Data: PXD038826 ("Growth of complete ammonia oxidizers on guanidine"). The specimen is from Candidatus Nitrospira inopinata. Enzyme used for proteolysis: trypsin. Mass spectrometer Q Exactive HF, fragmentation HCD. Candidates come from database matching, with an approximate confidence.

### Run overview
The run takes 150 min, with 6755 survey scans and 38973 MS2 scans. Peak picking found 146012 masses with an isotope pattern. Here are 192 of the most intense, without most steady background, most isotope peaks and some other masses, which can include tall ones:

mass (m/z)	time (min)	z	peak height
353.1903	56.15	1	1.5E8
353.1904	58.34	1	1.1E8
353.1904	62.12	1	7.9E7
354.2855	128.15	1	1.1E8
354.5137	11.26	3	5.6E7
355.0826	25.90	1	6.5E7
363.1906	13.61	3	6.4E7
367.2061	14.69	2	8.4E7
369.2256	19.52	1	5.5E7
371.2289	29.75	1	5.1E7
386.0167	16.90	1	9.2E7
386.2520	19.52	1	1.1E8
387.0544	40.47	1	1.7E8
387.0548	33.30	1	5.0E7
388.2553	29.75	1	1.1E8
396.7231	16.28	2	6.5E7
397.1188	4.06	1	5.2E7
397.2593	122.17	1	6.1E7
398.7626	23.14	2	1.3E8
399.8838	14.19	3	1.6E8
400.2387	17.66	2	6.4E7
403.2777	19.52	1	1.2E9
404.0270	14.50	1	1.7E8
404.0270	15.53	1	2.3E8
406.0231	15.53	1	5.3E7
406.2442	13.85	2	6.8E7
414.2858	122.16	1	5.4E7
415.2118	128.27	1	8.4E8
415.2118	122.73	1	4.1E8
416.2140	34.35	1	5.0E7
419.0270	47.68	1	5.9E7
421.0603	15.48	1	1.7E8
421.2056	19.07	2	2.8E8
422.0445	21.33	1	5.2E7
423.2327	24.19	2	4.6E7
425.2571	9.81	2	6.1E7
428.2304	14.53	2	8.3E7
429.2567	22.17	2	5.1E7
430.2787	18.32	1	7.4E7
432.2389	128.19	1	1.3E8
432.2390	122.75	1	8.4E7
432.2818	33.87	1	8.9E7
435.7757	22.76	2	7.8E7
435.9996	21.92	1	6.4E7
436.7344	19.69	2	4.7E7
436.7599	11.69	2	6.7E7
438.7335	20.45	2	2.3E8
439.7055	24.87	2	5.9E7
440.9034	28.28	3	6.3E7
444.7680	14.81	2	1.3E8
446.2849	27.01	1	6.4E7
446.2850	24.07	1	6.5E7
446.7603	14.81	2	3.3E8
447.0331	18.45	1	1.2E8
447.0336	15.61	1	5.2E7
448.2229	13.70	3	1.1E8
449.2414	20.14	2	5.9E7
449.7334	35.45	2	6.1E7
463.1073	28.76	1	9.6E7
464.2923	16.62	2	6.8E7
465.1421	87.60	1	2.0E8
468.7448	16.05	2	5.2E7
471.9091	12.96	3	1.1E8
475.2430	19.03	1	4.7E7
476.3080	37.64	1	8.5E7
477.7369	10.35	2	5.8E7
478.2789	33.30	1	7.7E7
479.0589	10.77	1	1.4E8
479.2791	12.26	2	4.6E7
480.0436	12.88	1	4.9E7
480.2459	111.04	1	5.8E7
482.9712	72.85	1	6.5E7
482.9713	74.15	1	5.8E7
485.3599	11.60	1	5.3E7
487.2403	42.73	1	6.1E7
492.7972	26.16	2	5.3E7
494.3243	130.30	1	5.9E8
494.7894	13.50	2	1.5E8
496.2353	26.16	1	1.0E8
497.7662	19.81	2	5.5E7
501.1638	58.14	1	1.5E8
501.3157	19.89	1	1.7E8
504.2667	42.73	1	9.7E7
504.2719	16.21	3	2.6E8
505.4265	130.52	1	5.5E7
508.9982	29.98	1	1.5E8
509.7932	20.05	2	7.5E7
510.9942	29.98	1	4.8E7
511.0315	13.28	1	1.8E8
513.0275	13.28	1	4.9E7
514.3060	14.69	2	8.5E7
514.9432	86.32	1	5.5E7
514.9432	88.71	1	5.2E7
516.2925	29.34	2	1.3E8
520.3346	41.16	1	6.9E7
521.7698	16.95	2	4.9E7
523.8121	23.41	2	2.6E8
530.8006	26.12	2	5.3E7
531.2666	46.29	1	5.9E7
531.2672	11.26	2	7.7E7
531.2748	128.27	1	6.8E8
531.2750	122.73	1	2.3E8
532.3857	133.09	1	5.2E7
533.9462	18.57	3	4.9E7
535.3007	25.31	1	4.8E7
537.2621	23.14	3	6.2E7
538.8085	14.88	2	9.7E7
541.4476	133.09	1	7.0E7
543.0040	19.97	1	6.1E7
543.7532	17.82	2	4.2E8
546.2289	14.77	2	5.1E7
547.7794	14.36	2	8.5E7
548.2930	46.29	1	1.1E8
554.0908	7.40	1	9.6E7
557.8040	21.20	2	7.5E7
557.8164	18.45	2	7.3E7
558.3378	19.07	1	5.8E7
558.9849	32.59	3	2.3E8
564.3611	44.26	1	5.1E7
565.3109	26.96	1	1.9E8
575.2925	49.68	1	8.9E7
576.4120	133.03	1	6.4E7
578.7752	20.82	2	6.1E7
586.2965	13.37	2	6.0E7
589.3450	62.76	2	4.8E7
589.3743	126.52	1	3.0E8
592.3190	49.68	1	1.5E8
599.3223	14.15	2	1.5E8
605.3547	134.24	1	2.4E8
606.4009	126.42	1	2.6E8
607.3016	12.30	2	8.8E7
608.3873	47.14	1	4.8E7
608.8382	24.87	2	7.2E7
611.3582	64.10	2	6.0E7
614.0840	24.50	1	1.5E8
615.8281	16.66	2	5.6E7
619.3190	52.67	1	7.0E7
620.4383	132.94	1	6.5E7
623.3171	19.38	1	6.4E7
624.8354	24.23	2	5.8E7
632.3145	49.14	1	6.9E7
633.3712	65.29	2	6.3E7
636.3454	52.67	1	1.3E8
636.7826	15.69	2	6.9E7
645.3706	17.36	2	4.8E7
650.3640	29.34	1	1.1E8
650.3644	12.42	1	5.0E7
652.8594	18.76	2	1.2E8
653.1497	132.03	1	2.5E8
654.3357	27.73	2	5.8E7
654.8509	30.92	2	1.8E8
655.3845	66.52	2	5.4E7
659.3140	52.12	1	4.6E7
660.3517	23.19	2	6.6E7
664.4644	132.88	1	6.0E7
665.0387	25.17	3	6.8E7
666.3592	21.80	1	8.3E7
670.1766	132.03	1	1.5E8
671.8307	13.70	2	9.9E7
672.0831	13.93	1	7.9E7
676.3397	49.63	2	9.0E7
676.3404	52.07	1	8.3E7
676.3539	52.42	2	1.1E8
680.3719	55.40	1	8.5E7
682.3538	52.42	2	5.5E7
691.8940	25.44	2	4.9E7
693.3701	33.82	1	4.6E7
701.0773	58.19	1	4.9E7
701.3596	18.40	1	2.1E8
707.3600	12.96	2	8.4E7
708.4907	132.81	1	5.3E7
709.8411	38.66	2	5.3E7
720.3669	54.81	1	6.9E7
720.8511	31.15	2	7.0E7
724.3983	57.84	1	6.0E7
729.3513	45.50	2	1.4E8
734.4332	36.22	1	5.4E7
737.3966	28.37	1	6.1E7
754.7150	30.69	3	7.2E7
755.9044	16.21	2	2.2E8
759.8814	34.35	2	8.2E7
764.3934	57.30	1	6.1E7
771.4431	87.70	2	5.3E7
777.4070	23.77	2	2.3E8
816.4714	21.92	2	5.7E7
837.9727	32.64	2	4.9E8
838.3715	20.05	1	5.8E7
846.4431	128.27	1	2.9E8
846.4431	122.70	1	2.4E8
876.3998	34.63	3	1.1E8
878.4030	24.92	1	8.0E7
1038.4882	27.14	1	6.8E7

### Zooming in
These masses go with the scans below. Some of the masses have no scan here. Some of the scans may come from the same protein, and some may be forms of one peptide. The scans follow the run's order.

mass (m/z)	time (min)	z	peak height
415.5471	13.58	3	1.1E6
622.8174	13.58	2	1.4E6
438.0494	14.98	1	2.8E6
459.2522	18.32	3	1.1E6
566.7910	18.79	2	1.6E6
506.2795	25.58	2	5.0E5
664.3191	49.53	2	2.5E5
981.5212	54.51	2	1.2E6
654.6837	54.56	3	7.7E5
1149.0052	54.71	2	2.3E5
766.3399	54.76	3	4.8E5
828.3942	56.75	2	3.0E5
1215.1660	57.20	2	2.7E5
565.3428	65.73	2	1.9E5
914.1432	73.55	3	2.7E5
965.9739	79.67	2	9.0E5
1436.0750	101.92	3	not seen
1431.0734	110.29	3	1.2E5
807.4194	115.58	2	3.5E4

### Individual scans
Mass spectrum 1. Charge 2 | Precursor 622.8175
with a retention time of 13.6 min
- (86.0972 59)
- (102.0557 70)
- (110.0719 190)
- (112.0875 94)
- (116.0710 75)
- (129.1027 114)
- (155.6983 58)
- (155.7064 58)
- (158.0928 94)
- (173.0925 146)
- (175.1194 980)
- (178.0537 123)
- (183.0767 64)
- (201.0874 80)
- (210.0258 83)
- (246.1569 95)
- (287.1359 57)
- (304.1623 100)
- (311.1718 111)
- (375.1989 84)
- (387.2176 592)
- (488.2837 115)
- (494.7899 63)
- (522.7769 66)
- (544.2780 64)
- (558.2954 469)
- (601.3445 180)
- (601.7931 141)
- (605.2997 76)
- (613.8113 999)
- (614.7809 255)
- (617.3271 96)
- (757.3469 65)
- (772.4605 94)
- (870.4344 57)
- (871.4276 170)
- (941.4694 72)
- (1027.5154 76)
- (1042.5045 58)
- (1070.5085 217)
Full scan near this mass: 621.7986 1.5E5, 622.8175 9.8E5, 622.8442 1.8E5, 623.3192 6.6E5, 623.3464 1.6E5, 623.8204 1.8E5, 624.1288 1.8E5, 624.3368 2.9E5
Explained peaks: 175.1194 y1 +R | 304.1623 y2 +E | 375.1989 y3 +A | 488.2837 y4 +I | 617.3271 y5 +E | 387.2176 y6^2+ +R | 522.7769 y9^2+ +GVD | 558.2954 y10^2+ +A | 201.0874 b2 +EA | 757.3469 b7 | 870.4344 b8 +I | 941.4694 b9 +A | 1070.5085 b10 +E | 158.0928 y1-17 | 287.1359 y2-17 | 871.4276 y7-17 | 1027.5154 y9-17 | 183.0767 b2-18 | 102.0557 a1 | 173.0925 a2 | 613.8113 precursor-18^2+ | 86.0972 L/I immonium | 112.0875 R-17 immonium
Candidate sequences:
* EAGVDREIAER (confidence 99%)
Source protein: Protein NorQ (norQ, A0A0S4KS02, Candidatus Nitrospira)

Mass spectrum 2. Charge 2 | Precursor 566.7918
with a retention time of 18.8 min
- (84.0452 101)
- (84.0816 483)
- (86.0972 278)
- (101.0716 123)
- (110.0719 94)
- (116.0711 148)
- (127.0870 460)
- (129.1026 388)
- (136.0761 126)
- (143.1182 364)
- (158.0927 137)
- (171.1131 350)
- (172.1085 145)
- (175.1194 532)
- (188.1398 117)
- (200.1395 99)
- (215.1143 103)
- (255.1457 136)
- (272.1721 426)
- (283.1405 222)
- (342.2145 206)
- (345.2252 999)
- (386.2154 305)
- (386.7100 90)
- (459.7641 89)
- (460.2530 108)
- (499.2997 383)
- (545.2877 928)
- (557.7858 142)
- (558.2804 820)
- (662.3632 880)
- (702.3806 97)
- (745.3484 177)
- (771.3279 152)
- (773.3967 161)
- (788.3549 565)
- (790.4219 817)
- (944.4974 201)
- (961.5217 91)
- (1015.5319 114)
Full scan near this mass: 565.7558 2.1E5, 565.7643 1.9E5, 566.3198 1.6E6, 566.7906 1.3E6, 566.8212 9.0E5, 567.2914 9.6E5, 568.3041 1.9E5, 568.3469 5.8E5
Explained peaks: 175.1194 y1 +R | 345.2252 y3 +IG | 460.2530 y4 +D | 702.3806 y6 +EI | 788.3549 b7 | 158.0927 y1-17 | 215.1143 y2-17 | 771.3279 b7-17 | 557.7858 precursor-18^2+ | 558.2804 precursor-17^2+ | 84.0452 E-18 immonium | 86.0972 L/I immonium
Candidate sequences:
* [Carbamyl]-SSGREIDIGR (confidence 30%)
Source protein: Protein NorQ (norQ, A0A0S4KS02, Candidatus Nitrospira), if the peptide is right

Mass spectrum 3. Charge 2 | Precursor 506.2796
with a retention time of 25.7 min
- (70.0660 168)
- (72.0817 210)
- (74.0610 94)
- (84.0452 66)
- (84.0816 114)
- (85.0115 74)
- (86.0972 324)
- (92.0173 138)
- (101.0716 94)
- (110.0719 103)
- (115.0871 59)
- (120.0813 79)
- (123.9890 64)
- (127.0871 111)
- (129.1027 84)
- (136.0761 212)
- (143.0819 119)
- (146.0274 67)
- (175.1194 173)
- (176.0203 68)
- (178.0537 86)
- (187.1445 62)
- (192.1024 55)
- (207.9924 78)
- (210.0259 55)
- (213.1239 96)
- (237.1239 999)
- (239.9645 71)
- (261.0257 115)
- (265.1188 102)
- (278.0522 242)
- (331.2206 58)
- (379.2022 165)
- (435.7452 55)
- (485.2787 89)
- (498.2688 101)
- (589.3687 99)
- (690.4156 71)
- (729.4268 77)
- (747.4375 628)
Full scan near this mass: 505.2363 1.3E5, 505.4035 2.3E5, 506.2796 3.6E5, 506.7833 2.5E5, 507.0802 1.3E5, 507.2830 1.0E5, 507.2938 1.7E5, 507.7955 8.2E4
Explained peaks: 175.1194 y1 +R | 589.3687 y5 | 690.4156 y6 +T | 747.4375 y7 +G | 265.1188 b2 +TY | 729.4268 y7-18 | 74.0610 a1 | 237.1239 a2 | 86.0972 L/I immonium | 136.0761 Y immonium
Candidate sequences:
* TYGTTLLSR (confidence 99%)
Source protein: Urease subunit gamma (ureA, A0A0S4KYC4, Candidatus Nitrospira)

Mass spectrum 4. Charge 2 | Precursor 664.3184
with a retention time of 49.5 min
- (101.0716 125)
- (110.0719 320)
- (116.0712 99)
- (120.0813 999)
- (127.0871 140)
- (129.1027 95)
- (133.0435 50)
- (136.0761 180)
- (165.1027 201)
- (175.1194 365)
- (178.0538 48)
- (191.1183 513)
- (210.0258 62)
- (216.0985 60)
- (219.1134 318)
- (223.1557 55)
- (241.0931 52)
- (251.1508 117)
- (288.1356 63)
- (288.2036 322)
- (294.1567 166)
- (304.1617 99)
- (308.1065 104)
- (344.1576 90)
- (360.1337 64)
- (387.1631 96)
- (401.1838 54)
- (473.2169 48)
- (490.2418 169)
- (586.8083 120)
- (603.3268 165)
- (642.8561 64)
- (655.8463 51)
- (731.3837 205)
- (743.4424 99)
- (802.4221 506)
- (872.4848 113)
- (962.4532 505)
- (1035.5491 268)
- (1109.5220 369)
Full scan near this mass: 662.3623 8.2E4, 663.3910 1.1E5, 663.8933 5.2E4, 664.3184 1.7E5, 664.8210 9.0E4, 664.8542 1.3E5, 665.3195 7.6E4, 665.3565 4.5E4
Explained peaks: 175.1194 y1 +R | 304.1617 y2 +E | 490.2418 y3 +W | 603.3268 y4 +L | 731.3837 y5 +Q | 802.4221 y6 +A | 962.4532 y7 +C[Carbamidomethyl] | 1109.5220 y8 +F | 219.1134 b2 +AF | 473.2169 y3-17 | 191.1183 a2 | 308.1065 FC[Carbamidomethyl] internal | 360.1337 C[Carbamidomethyl]AQ internal | 101.0716 Q immonium | 120.0813 F immonium | 133.0435 C(cam) immonium
Candidate sequences:
* AFFC[Carbamidomethyl]AQLWER (confidence 99%)
Source protein: Putative dioxygenase VC_1345 (NITINOP_0952, A0A0S4KNI7, Candidatus Nitrospira)

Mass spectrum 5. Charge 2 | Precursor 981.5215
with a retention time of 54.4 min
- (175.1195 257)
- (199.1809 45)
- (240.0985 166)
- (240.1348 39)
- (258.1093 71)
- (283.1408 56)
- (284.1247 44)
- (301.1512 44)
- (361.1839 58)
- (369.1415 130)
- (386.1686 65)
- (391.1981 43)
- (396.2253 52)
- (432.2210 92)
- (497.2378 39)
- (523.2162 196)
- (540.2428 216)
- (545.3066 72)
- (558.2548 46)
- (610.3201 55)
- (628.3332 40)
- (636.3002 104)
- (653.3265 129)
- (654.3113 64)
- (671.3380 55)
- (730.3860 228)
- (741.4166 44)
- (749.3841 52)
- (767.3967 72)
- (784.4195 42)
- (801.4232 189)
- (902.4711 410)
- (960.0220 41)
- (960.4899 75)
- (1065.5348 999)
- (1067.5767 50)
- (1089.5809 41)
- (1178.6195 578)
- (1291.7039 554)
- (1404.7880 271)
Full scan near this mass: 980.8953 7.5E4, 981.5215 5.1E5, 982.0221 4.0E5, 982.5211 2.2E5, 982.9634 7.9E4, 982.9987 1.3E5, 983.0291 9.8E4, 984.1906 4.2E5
Explained peaks: 175.1195 y1 +R | 361.1839 y3 +AD | 432.2210 y4 +A | 545.3066 y5 +L | 730.3860 y7 +GQ | 801.4232 y8 +A | 902.4711 y9 +T | 1065.5348 y10 +Y | 1178.6195 y11 +I | 1291.7039 y12 +L | 1404.7880 y13 +L | 258.1093 b2 +EQ | 558.2548 b4 +EK[Carbamyl] | 671.3380 b5 +L | 784.4195 b6 +L | 240.0985 b2-18 | 369.1415 b3-18 | 540.2428 b4-18 | 653.3265 b5-18 | 654.3113 b5-17 | 767.3967 b6-17 | 283.1408 EK[Carbamyl]-18 internal | 301.1512 EK[Carbamyl] internal
Candidate sequences:
* EQEK[Carbamyl]LLIYTAGQLAADR (confidence 90%)
Source protein: Urease subunit gamma (ureA, A0A0S4KYC4, Candidatus Nitrospira)

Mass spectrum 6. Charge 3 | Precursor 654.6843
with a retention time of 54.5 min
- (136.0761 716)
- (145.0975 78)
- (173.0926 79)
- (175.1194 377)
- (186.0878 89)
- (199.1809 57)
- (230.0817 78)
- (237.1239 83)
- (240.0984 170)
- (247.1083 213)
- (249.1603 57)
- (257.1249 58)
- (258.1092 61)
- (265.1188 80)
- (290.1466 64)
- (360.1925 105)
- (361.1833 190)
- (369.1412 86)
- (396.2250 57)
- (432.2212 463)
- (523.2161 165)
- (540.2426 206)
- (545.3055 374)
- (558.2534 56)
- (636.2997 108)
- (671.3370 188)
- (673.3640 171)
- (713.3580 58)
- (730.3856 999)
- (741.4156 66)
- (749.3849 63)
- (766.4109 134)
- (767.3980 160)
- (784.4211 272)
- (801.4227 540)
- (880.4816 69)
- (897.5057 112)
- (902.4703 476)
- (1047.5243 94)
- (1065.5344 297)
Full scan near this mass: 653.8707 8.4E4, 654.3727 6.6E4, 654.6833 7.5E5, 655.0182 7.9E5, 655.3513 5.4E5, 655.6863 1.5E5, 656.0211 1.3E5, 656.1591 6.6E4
The same neutral mass as scan 5, at another charge and at about the same time. Recurring here: scan 5's y1, y3, y4, y5, y7, y8, y9 and y10.
Explained peaks: 175.1194 y1 +R | 290.1466 y2 +D | 361.1833 y3 +A | 432.2212 y4 +A | 545.3055 y5 +L | 673.3640 y6 +Q | 730.3856 y7 +G | 801.4227 y8 +A | 902.4703 y9 +T | 1065.5344 y10 +Y | 258.1092 b2 +EQ | 558.2534 b4 +EK[Carbamyl] | 671.3370 b5 +L | 784.4211 b6 +L | 897.5057 b7 +I | 713.3580 y7-17 | 1047.5243 y10-18 | 240.0984 b2-18 | 369.1412 b3-18 | 540.2426 b4-18 | 766.4109 b6-18 | 767.3980 b6-17 | 880.4816 b7-17 | 145.0975 TA-28 internal | 173.0926 TA internal | 186.0878 GQ internal | 237.1239 YT-28 internal | 247.1083 YT-18 internal | 257.1249 AGQ internal | 265.1188 YT internal | 136.0761 Y immonium
Candidate sequences:
* EQEK[Carbamyl]LLIYTAGQLAADR (confidence 90%)
Source protein: Urease subunit gamma (ureA, A0A0S4KYC4, Candidatus Nitrospira)

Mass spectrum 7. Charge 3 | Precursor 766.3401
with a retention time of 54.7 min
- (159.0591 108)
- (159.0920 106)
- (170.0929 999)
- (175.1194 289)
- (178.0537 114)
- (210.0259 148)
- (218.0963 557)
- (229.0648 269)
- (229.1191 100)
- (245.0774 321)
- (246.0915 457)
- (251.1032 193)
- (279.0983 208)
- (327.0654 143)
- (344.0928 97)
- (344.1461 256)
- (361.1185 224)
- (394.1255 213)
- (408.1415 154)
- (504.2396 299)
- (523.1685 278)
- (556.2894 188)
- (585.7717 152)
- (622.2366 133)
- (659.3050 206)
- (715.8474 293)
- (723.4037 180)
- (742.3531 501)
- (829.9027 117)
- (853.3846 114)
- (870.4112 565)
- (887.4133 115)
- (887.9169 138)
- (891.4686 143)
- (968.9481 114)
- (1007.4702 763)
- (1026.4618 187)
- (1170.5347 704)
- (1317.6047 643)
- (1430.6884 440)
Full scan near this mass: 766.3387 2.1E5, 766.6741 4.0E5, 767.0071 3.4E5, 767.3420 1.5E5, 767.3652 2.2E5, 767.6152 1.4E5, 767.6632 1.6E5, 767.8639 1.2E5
Explained peaks: 175.1194 y1 +R | 556.2894 y4 +FFS | 742.3531 y6 +GE | 870.4112 y7 +Q | 1007.4702 y8 +H | 504.2396 y8^2+ | 1170.5347 y9 +Y | 585.7717 y9^2+ | 1317.6047 y10 +F | 659.3050 y10^2+ | 1430.6884 y11 +L | 715.8474 y11^2+ | 829.9027 y13^2+ +EV | 887.4133 y14^2+ +D | 968.9481 y15^2+ +Y | 1026.4618 y16^2+ +D | 246.0915 b2 +NM | 361.1185 b3 +D | 853.3846 y7-17 | 229.0648 b2-17 | 344.0928 b3-17 | 218.0963 a2 | 229.1191 EV internal | 245.0774 DE internal | 251.1032 DY-28 internal | 279.0983 DY internal | 344.1461 DEV internal | 394.1255 DYD internal | 408.1415 YDE internal | 523.1685 DYDE internal | 887.9169 y14^2+ isotope
Candidate sequences:
* NMDYDEVLFYHQGEFFSR (confidence 99%)
Source protein: Putative dioxygenase VC_1345 (NITINOP_0952, A0A0S4KNI7, Candidatus Nitrospira)

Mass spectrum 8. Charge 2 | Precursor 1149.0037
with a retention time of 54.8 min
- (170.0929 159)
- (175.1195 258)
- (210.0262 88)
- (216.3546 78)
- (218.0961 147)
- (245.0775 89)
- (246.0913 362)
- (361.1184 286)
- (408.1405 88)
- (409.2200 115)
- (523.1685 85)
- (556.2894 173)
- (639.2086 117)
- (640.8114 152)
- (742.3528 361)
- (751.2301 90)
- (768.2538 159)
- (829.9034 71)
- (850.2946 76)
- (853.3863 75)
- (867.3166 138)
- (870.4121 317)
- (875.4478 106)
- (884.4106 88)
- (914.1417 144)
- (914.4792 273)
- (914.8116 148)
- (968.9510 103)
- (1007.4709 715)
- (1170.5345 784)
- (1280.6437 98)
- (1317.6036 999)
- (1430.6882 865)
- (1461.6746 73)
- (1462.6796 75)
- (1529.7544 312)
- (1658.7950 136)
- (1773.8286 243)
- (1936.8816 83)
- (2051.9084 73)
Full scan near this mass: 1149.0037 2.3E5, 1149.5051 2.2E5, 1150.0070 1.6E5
The same neutral mass as scan 7, in a different charge state and at about the same time. Shared peaks include that scan's y6, y7, y8, y9, y10, y11, y13^2+ and y15^2+.
Explained peaks: 175.1195 y1 +R | 409.2200 y3 +FS | 556.2894 y4 +F | 742.3528 y6 +GE | 870.4121 y7 +Q | 1007.4709 y8 +H | 1170.5345 y9 +Y | 1317.6036 y10 +F | 1430.6882 y11 +L | 1529.7544 y12 +V | 1658.7950 y13 +E | 829.9034 y13^2+ | 1773.8286 y14 +D | 1936.8816 y15 +Y | 968.9510 y15^2+ | 2051.9084 y16 +D | 246.0913 b2 +NM | 361.1184 b3 +D | 639.2086 b5 +YD | 768.2538 b6 +E | 867.3166 b7 +V | 853.3863 y7-17 | 751.2301 b6-17 | 850.2946 b7-17 | 218.0961 a2 | 245.0775 DE internal | 408.1405 YDE internal | 523.1685 DYDE internal
Candidate sequences:
* NMDYDEVLFYHQGEFFSR (confidence 99%)
Source protein: Putative dioxygenase VC_1345 (NITINOP_0952, A0A0S4KNI7, Candidatus Nitrospira)

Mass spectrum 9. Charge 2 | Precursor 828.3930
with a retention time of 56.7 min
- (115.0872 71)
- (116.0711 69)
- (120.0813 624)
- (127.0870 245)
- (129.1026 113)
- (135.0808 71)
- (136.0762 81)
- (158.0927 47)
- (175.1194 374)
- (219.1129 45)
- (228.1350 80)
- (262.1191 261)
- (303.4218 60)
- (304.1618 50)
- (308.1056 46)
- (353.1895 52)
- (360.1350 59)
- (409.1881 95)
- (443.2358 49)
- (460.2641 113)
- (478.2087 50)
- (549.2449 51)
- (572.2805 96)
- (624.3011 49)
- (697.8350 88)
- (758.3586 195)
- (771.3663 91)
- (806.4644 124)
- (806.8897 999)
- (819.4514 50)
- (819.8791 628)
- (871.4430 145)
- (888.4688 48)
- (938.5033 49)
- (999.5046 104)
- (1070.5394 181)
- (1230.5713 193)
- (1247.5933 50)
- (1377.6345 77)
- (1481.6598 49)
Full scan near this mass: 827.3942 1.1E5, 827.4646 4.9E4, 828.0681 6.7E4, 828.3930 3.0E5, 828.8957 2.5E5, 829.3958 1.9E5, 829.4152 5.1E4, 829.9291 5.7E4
Explained peaks: 175.1194 y1 +R | 304.1618 y2 +E | 460.2641 y3 +R | 888.4688 y6 +LWE | 1247.5933 y9 +C[Carbamidomethyl]AQ | 624.3011 y9^2+ | 697.8350 y10^2+ +F | 771.3663 y11^2+ +F | 262.1191 b2 +[Carbamyl]-AF | 409.1881 b3 +F | 1481.6598 b11 | 158.0927 y1-17 | 443.2358 y3-17 | 572.2805 y4-17 | 758.3586 y5-17 | 871.4430 y6-17 | 999.5046 y7-17 | 1070.5394 y8-17 | 1230.5713 y9-17 | 1377.6345 y10-17 | 819.8791 precursor-17^2+ | 308.1056 FC[Carbamidomethyl] internal | 360.1350 C[Carbamidomethyl]AQ internal | 120.0813 F immonium
Candidate sequences:
* [Carbamyl]-AFFC[Carbamidomethyl]AQLWERER (confidence 85%)
Source protein: Putative dioxygenase VC_1345 (NITINOP_0952, A0A0S4KNI7, Candidatus Nitrospira)

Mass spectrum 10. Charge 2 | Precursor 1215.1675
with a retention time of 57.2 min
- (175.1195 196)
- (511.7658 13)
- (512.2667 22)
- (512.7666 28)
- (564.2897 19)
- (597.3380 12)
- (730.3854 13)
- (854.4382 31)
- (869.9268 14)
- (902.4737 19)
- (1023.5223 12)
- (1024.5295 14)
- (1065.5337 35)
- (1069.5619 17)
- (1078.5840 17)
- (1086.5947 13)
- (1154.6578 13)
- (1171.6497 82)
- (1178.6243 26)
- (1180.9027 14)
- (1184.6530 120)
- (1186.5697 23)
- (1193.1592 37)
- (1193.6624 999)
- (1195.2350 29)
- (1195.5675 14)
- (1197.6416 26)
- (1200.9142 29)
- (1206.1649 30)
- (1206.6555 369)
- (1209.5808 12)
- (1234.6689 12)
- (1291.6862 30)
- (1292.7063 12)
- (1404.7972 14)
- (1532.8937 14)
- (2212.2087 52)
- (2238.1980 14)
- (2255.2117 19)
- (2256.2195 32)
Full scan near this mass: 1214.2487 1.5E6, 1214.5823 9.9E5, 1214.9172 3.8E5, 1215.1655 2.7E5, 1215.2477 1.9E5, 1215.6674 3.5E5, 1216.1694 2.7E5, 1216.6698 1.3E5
Explained peaks: 175.1195 y1 +R | 730.3854 y7 | 902.4737 y9 +TA | 1065.5337 y10 +Y | 1178.6243 y11 +I | 1404.7972 y13 +LL | 1532.8937 y14 +K | 1086.5947 y19^2+ | 2255.2117 b20 | 2256.2195 y20-17 | 1234.6689 b10-17 | 2238.1980 b20-17 | 1206.1649 precursor-18^2+ | 1206.6555 precursor-17^2+
Candidate sequences:
* [Carbamyl]-LTPREQEKLLIYTAGQLAADR (confidence 20%)
* LTPREQEK[Carbamyl]LLIYTAGQLAADR (confidence 15%)
Source protein: Urease subunit gamma (ureA, A0A0S4KYC4, Candidatus Nitrospira), if the peptide is right

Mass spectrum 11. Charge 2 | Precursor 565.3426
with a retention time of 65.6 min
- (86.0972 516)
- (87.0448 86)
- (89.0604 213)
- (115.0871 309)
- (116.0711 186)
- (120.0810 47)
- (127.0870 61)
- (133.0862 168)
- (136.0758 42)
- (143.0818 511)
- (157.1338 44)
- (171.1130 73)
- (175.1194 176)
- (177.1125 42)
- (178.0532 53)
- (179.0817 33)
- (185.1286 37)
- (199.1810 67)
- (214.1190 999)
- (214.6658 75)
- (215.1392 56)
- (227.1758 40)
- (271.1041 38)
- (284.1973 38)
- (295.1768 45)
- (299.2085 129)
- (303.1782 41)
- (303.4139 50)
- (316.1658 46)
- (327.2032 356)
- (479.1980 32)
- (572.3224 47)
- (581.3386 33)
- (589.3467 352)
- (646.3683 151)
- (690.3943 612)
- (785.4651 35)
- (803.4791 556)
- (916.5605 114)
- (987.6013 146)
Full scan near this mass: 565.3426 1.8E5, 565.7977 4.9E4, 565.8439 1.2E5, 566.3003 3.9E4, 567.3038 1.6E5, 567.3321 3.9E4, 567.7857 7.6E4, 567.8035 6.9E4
Explained peaks: 175.1194 y1 +R | 589.3467 y5 | 295.1768 y5^2+ | 690.3943 y6 +T | 803.4791 y7 +I | 916.5605 y8 +L | 987.6013 y9 +A | 143.0818 b1 +[Carbamyl]-V | 214.1190 b2 +A | 327.2032 b3 +L | 572.3224 y5-17 | 785.4651 y7-18 | 115.0871 a1 | 299.2085 a3 | 157.1338 AL-28 internal | 185.1286 AL internal | 199.1810 LI-28 internal | 215.1392 IT internal | 227.1758 LI internal | 316.1658 PAF internal | 86.0972 L/I immonium | 120.0810 F immonium
Candidate sequences:
* [Carbamyl]-VALITPAFVR (confidence 90%)
Source protein: Bifunctional NAD(P)H-hydrate repair enzyme (nnr, A0A0S4KP27, Candidatus Nitrospira)

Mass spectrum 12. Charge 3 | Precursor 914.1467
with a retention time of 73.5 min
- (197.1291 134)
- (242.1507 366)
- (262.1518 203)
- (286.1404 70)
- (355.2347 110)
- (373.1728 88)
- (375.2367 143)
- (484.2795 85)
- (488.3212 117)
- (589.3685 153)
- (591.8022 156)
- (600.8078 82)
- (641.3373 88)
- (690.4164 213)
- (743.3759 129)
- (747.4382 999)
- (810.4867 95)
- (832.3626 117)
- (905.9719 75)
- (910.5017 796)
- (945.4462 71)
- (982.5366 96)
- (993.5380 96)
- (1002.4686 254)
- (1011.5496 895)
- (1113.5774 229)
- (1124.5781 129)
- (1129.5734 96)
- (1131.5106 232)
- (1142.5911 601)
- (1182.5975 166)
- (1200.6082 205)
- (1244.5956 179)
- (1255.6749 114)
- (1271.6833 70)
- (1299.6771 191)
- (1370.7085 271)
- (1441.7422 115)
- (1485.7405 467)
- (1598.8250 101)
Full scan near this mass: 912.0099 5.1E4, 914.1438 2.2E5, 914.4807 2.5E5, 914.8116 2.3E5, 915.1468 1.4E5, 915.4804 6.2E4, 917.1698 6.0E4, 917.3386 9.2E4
Against scan 3, the neutral mass is about 1728.87 Da heavier. Recurring here: scan 3's y5, y6 and y7.
Explained peaks: 262.1518 y2 +SR | 375.2367 y3 +L | 488.3212 y4 +L | 589.3685 y5 +T | 690.4164 y6 +T | 747.4382 y7 +G | 910.5017 y8 +Y | 1011.5496 y9 +T | 1142.5911 y10 +M | 1255.6749 y11 +L | 1441.7422 y13 +AD | 242.1507 b3 +AAV | 355.2347 b4 +L | 484.2795 b5 +E | 810.4867 b8 +GIR | 982.5366 b10 +DG | 1113.5774 b11 +M | 1200.6082 b12 +S | 600.8078 b12^2+ | 1299.6771 b13 +V | 1370.7085 b14 +A | 1485.7405 b15 +D | 743.3759 b15^2+ | 1598.8250 b16 +L | 993.5380 y9-18 | 1124.5781 y10-18 | 1182.5975 b12-18 | 591.8022 b12-18^2+ | 641.3373 b13-18^2+ | 1271.6833 a13 | 286.1404 VAD internal | 373.1728 SVAD internal
Candidate sequences:
* AAVLEGIRDGMSVADLMTYGTTLLSR (confidence 99%)
Source protein: Urease subunit gamma (ureA, A0A0S4KYC4, Candidatus Nitrospira)

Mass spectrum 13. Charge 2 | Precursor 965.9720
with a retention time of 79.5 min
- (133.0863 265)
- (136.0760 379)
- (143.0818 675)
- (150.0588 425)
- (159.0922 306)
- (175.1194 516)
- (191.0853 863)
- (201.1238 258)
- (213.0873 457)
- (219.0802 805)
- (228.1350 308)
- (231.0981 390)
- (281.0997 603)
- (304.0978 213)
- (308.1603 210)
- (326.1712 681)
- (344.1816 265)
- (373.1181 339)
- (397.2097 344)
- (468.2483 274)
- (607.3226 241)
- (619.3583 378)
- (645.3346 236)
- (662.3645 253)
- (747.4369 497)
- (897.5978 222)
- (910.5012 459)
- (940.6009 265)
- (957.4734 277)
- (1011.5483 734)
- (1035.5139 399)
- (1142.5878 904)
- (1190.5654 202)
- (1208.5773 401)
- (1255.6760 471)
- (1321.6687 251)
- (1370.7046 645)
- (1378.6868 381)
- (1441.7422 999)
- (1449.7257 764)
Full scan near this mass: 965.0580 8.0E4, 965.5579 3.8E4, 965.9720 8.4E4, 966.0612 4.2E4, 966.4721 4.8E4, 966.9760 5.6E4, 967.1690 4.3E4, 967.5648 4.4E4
Compared with scan 12, the neutral mass is about 809.49 Da lighter. Shared peaks include scan 12's y7, y8, y9, y10, y11 and y13.
Explained peaks: 175.1194 y1 +R | 747.4369 y7 | 910.5012 y8 +Y | 1011.5483 y9 +T | 1142.5878 y10 +M | 1255.6760 y11 +L | 1370.7046 y12 +D | 1441.7422 y13 +A | 304.0978 b3 +DGM | 373.1181 b4-18 | 136.0760 Y immonium
Candidate sequences:
* DGMSVADLMTYGTTLLSR (confidence 99%)
Source protein: Urease subunit gamma (ureA, A0A0S4KYC4, Candidatus Nitrospira)

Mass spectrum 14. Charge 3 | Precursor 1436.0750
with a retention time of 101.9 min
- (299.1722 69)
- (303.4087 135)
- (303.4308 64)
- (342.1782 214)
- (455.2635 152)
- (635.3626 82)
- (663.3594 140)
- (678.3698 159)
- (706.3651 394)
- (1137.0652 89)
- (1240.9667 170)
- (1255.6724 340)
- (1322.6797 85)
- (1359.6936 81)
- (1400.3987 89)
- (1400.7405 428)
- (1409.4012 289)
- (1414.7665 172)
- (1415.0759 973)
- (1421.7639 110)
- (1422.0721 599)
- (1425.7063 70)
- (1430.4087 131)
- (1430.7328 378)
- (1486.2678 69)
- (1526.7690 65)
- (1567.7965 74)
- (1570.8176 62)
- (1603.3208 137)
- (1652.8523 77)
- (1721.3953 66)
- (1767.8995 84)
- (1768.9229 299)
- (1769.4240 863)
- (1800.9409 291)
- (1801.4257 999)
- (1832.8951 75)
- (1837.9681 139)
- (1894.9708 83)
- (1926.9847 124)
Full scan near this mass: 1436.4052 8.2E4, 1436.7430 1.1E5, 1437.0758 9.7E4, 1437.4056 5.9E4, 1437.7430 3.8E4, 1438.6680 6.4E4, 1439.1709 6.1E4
Explained peaks: 1255.6724 y11 | 1137.0652 y21^2+ | 1800.9409 y34^2+ | 342.1782 b3 +[Carbamyl]-GLQ | 455.2635 b4 +L | 706.3651 b6 +NH | 1767.8995 y17-64 | 1768.9229 y34-64^2+ | 678.3698 a6 | 1430.4087 precursor-17^3+ | 1430.7328 precursor-17^3+ isotope | 1769.4240 y34-64^2+ isotope
Candidate sequences:
* [Carbamyl]-GLQLNHPEAVAYLTAAVLEGIRDGM[Oxidation]SVADLMTYGTTLLSR (confidence 35%)
Source protein: Urease subunit gamma (ureA, A0A0S4KYC4, Candidatus Nitrospira), if the peptide is right

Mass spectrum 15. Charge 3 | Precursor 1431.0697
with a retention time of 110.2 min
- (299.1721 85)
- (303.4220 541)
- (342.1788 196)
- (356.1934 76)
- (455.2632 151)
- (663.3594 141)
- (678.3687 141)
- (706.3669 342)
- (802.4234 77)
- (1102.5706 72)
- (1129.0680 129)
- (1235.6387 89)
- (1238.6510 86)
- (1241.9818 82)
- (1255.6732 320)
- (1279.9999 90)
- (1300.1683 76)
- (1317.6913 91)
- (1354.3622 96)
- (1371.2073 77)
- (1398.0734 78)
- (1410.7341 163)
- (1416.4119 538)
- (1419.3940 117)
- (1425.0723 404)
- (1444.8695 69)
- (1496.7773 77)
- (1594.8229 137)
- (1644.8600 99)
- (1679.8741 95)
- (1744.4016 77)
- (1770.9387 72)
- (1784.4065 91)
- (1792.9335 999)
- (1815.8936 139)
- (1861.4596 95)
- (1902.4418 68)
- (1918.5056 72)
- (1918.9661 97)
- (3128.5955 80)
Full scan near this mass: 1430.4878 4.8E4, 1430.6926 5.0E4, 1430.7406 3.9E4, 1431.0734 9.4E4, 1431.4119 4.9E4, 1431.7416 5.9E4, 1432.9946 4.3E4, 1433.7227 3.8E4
Explained peaks: no ion series assigned
Candidate sequences: none found

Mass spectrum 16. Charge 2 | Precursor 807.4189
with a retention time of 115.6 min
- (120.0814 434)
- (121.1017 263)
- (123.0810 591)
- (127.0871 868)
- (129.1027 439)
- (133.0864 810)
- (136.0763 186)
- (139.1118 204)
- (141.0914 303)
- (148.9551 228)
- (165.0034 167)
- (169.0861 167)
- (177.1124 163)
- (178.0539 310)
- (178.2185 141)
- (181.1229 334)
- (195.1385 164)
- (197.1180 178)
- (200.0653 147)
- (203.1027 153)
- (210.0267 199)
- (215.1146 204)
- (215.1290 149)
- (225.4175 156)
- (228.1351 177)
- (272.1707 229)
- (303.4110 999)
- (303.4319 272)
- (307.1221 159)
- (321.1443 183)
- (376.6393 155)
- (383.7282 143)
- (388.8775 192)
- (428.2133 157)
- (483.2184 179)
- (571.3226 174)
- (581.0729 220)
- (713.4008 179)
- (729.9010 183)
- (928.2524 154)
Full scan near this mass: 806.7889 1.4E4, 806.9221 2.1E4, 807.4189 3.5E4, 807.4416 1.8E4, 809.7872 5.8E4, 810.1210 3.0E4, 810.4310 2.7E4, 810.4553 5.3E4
Explained peaks: no ion series assigned
Candidate sequences: unassigned

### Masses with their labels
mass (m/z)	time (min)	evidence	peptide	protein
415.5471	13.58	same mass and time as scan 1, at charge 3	EAGVDREIAER	norQ
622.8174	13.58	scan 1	EAGVDREIAER	norQ
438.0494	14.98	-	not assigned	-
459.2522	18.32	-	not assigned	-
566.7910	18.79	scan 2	[Carbamyl]-SSGREIDIGR (only a guess)	norQ, if the peptide is right
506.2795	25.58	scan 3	TYGTTLLSR	ureA
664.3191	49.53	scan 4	AFFC[Carbamidomethyl]AQLWER	Putative dioxygenase VC_1345 (A0A0S4KNI7)
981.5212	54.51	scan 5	EQEK[Carbamyl]LLIYTAGQLAADR	ureA
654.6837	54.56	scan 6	EQEK[Carbamyl]LLIYTAGQLAADR	ureA
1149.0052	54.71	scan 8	NMDYDEVLFYHQGEFFSR	Putative dioxygenase VC_1345 (A0A0S4KNI7)
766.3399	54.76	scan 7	NMDYDEVLFYHQGEFFSR	Putative dioxygenase VC_1345 (A0A0S4KNI7)
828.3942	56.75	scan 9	[Carbamyl]-AFFC[Carbamidomethyl]AQLWERER	Putative dioxygenase VC_1345 (A0A0S4KNI7)
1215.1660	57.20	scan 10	[Carbamyl]-LTPREQEKLLIYTAGQLAADR (only a guess)	ureA, if the peptide is right
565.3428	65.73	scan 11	[Carbamyl]-VALITPAFVR	nnr
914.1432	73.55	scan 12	AAVLEGIRDGMSVADLMTYGTTLLSR	ureA
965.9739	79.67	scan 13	DGMSVADLMTYGTTLLSR	ureA
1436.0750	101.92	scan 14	[Carbamyl]-GLQLNHPEAVAYLTAAVLEGIRDGM[Oxidation]SVADLMTYGTTLLSR (only a guess)	ureA, if the peptide is right
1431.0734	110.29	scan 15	not assigned	-
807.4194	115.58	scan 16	not assigned	-

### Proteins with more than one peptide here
- Scans 3, 5, 6, 12 and 13: 4 peptides of Urease subunit gamma (ureA, A0A0S4KYC4, Candidatus Nitrospira). These scans cover residues 7-23 and 41-66 of its 100 residues. Scans 10 and 14 may belong here too.
- Scans 4, 7, 8 and 9: 3 peptides of Putative dioxygenase VC_1345 (NITINOP_0952, A0A0S4KNI7, Candidatus Nitrospira). These scans cover residues 58-69 and 285-302 of its 369 residues.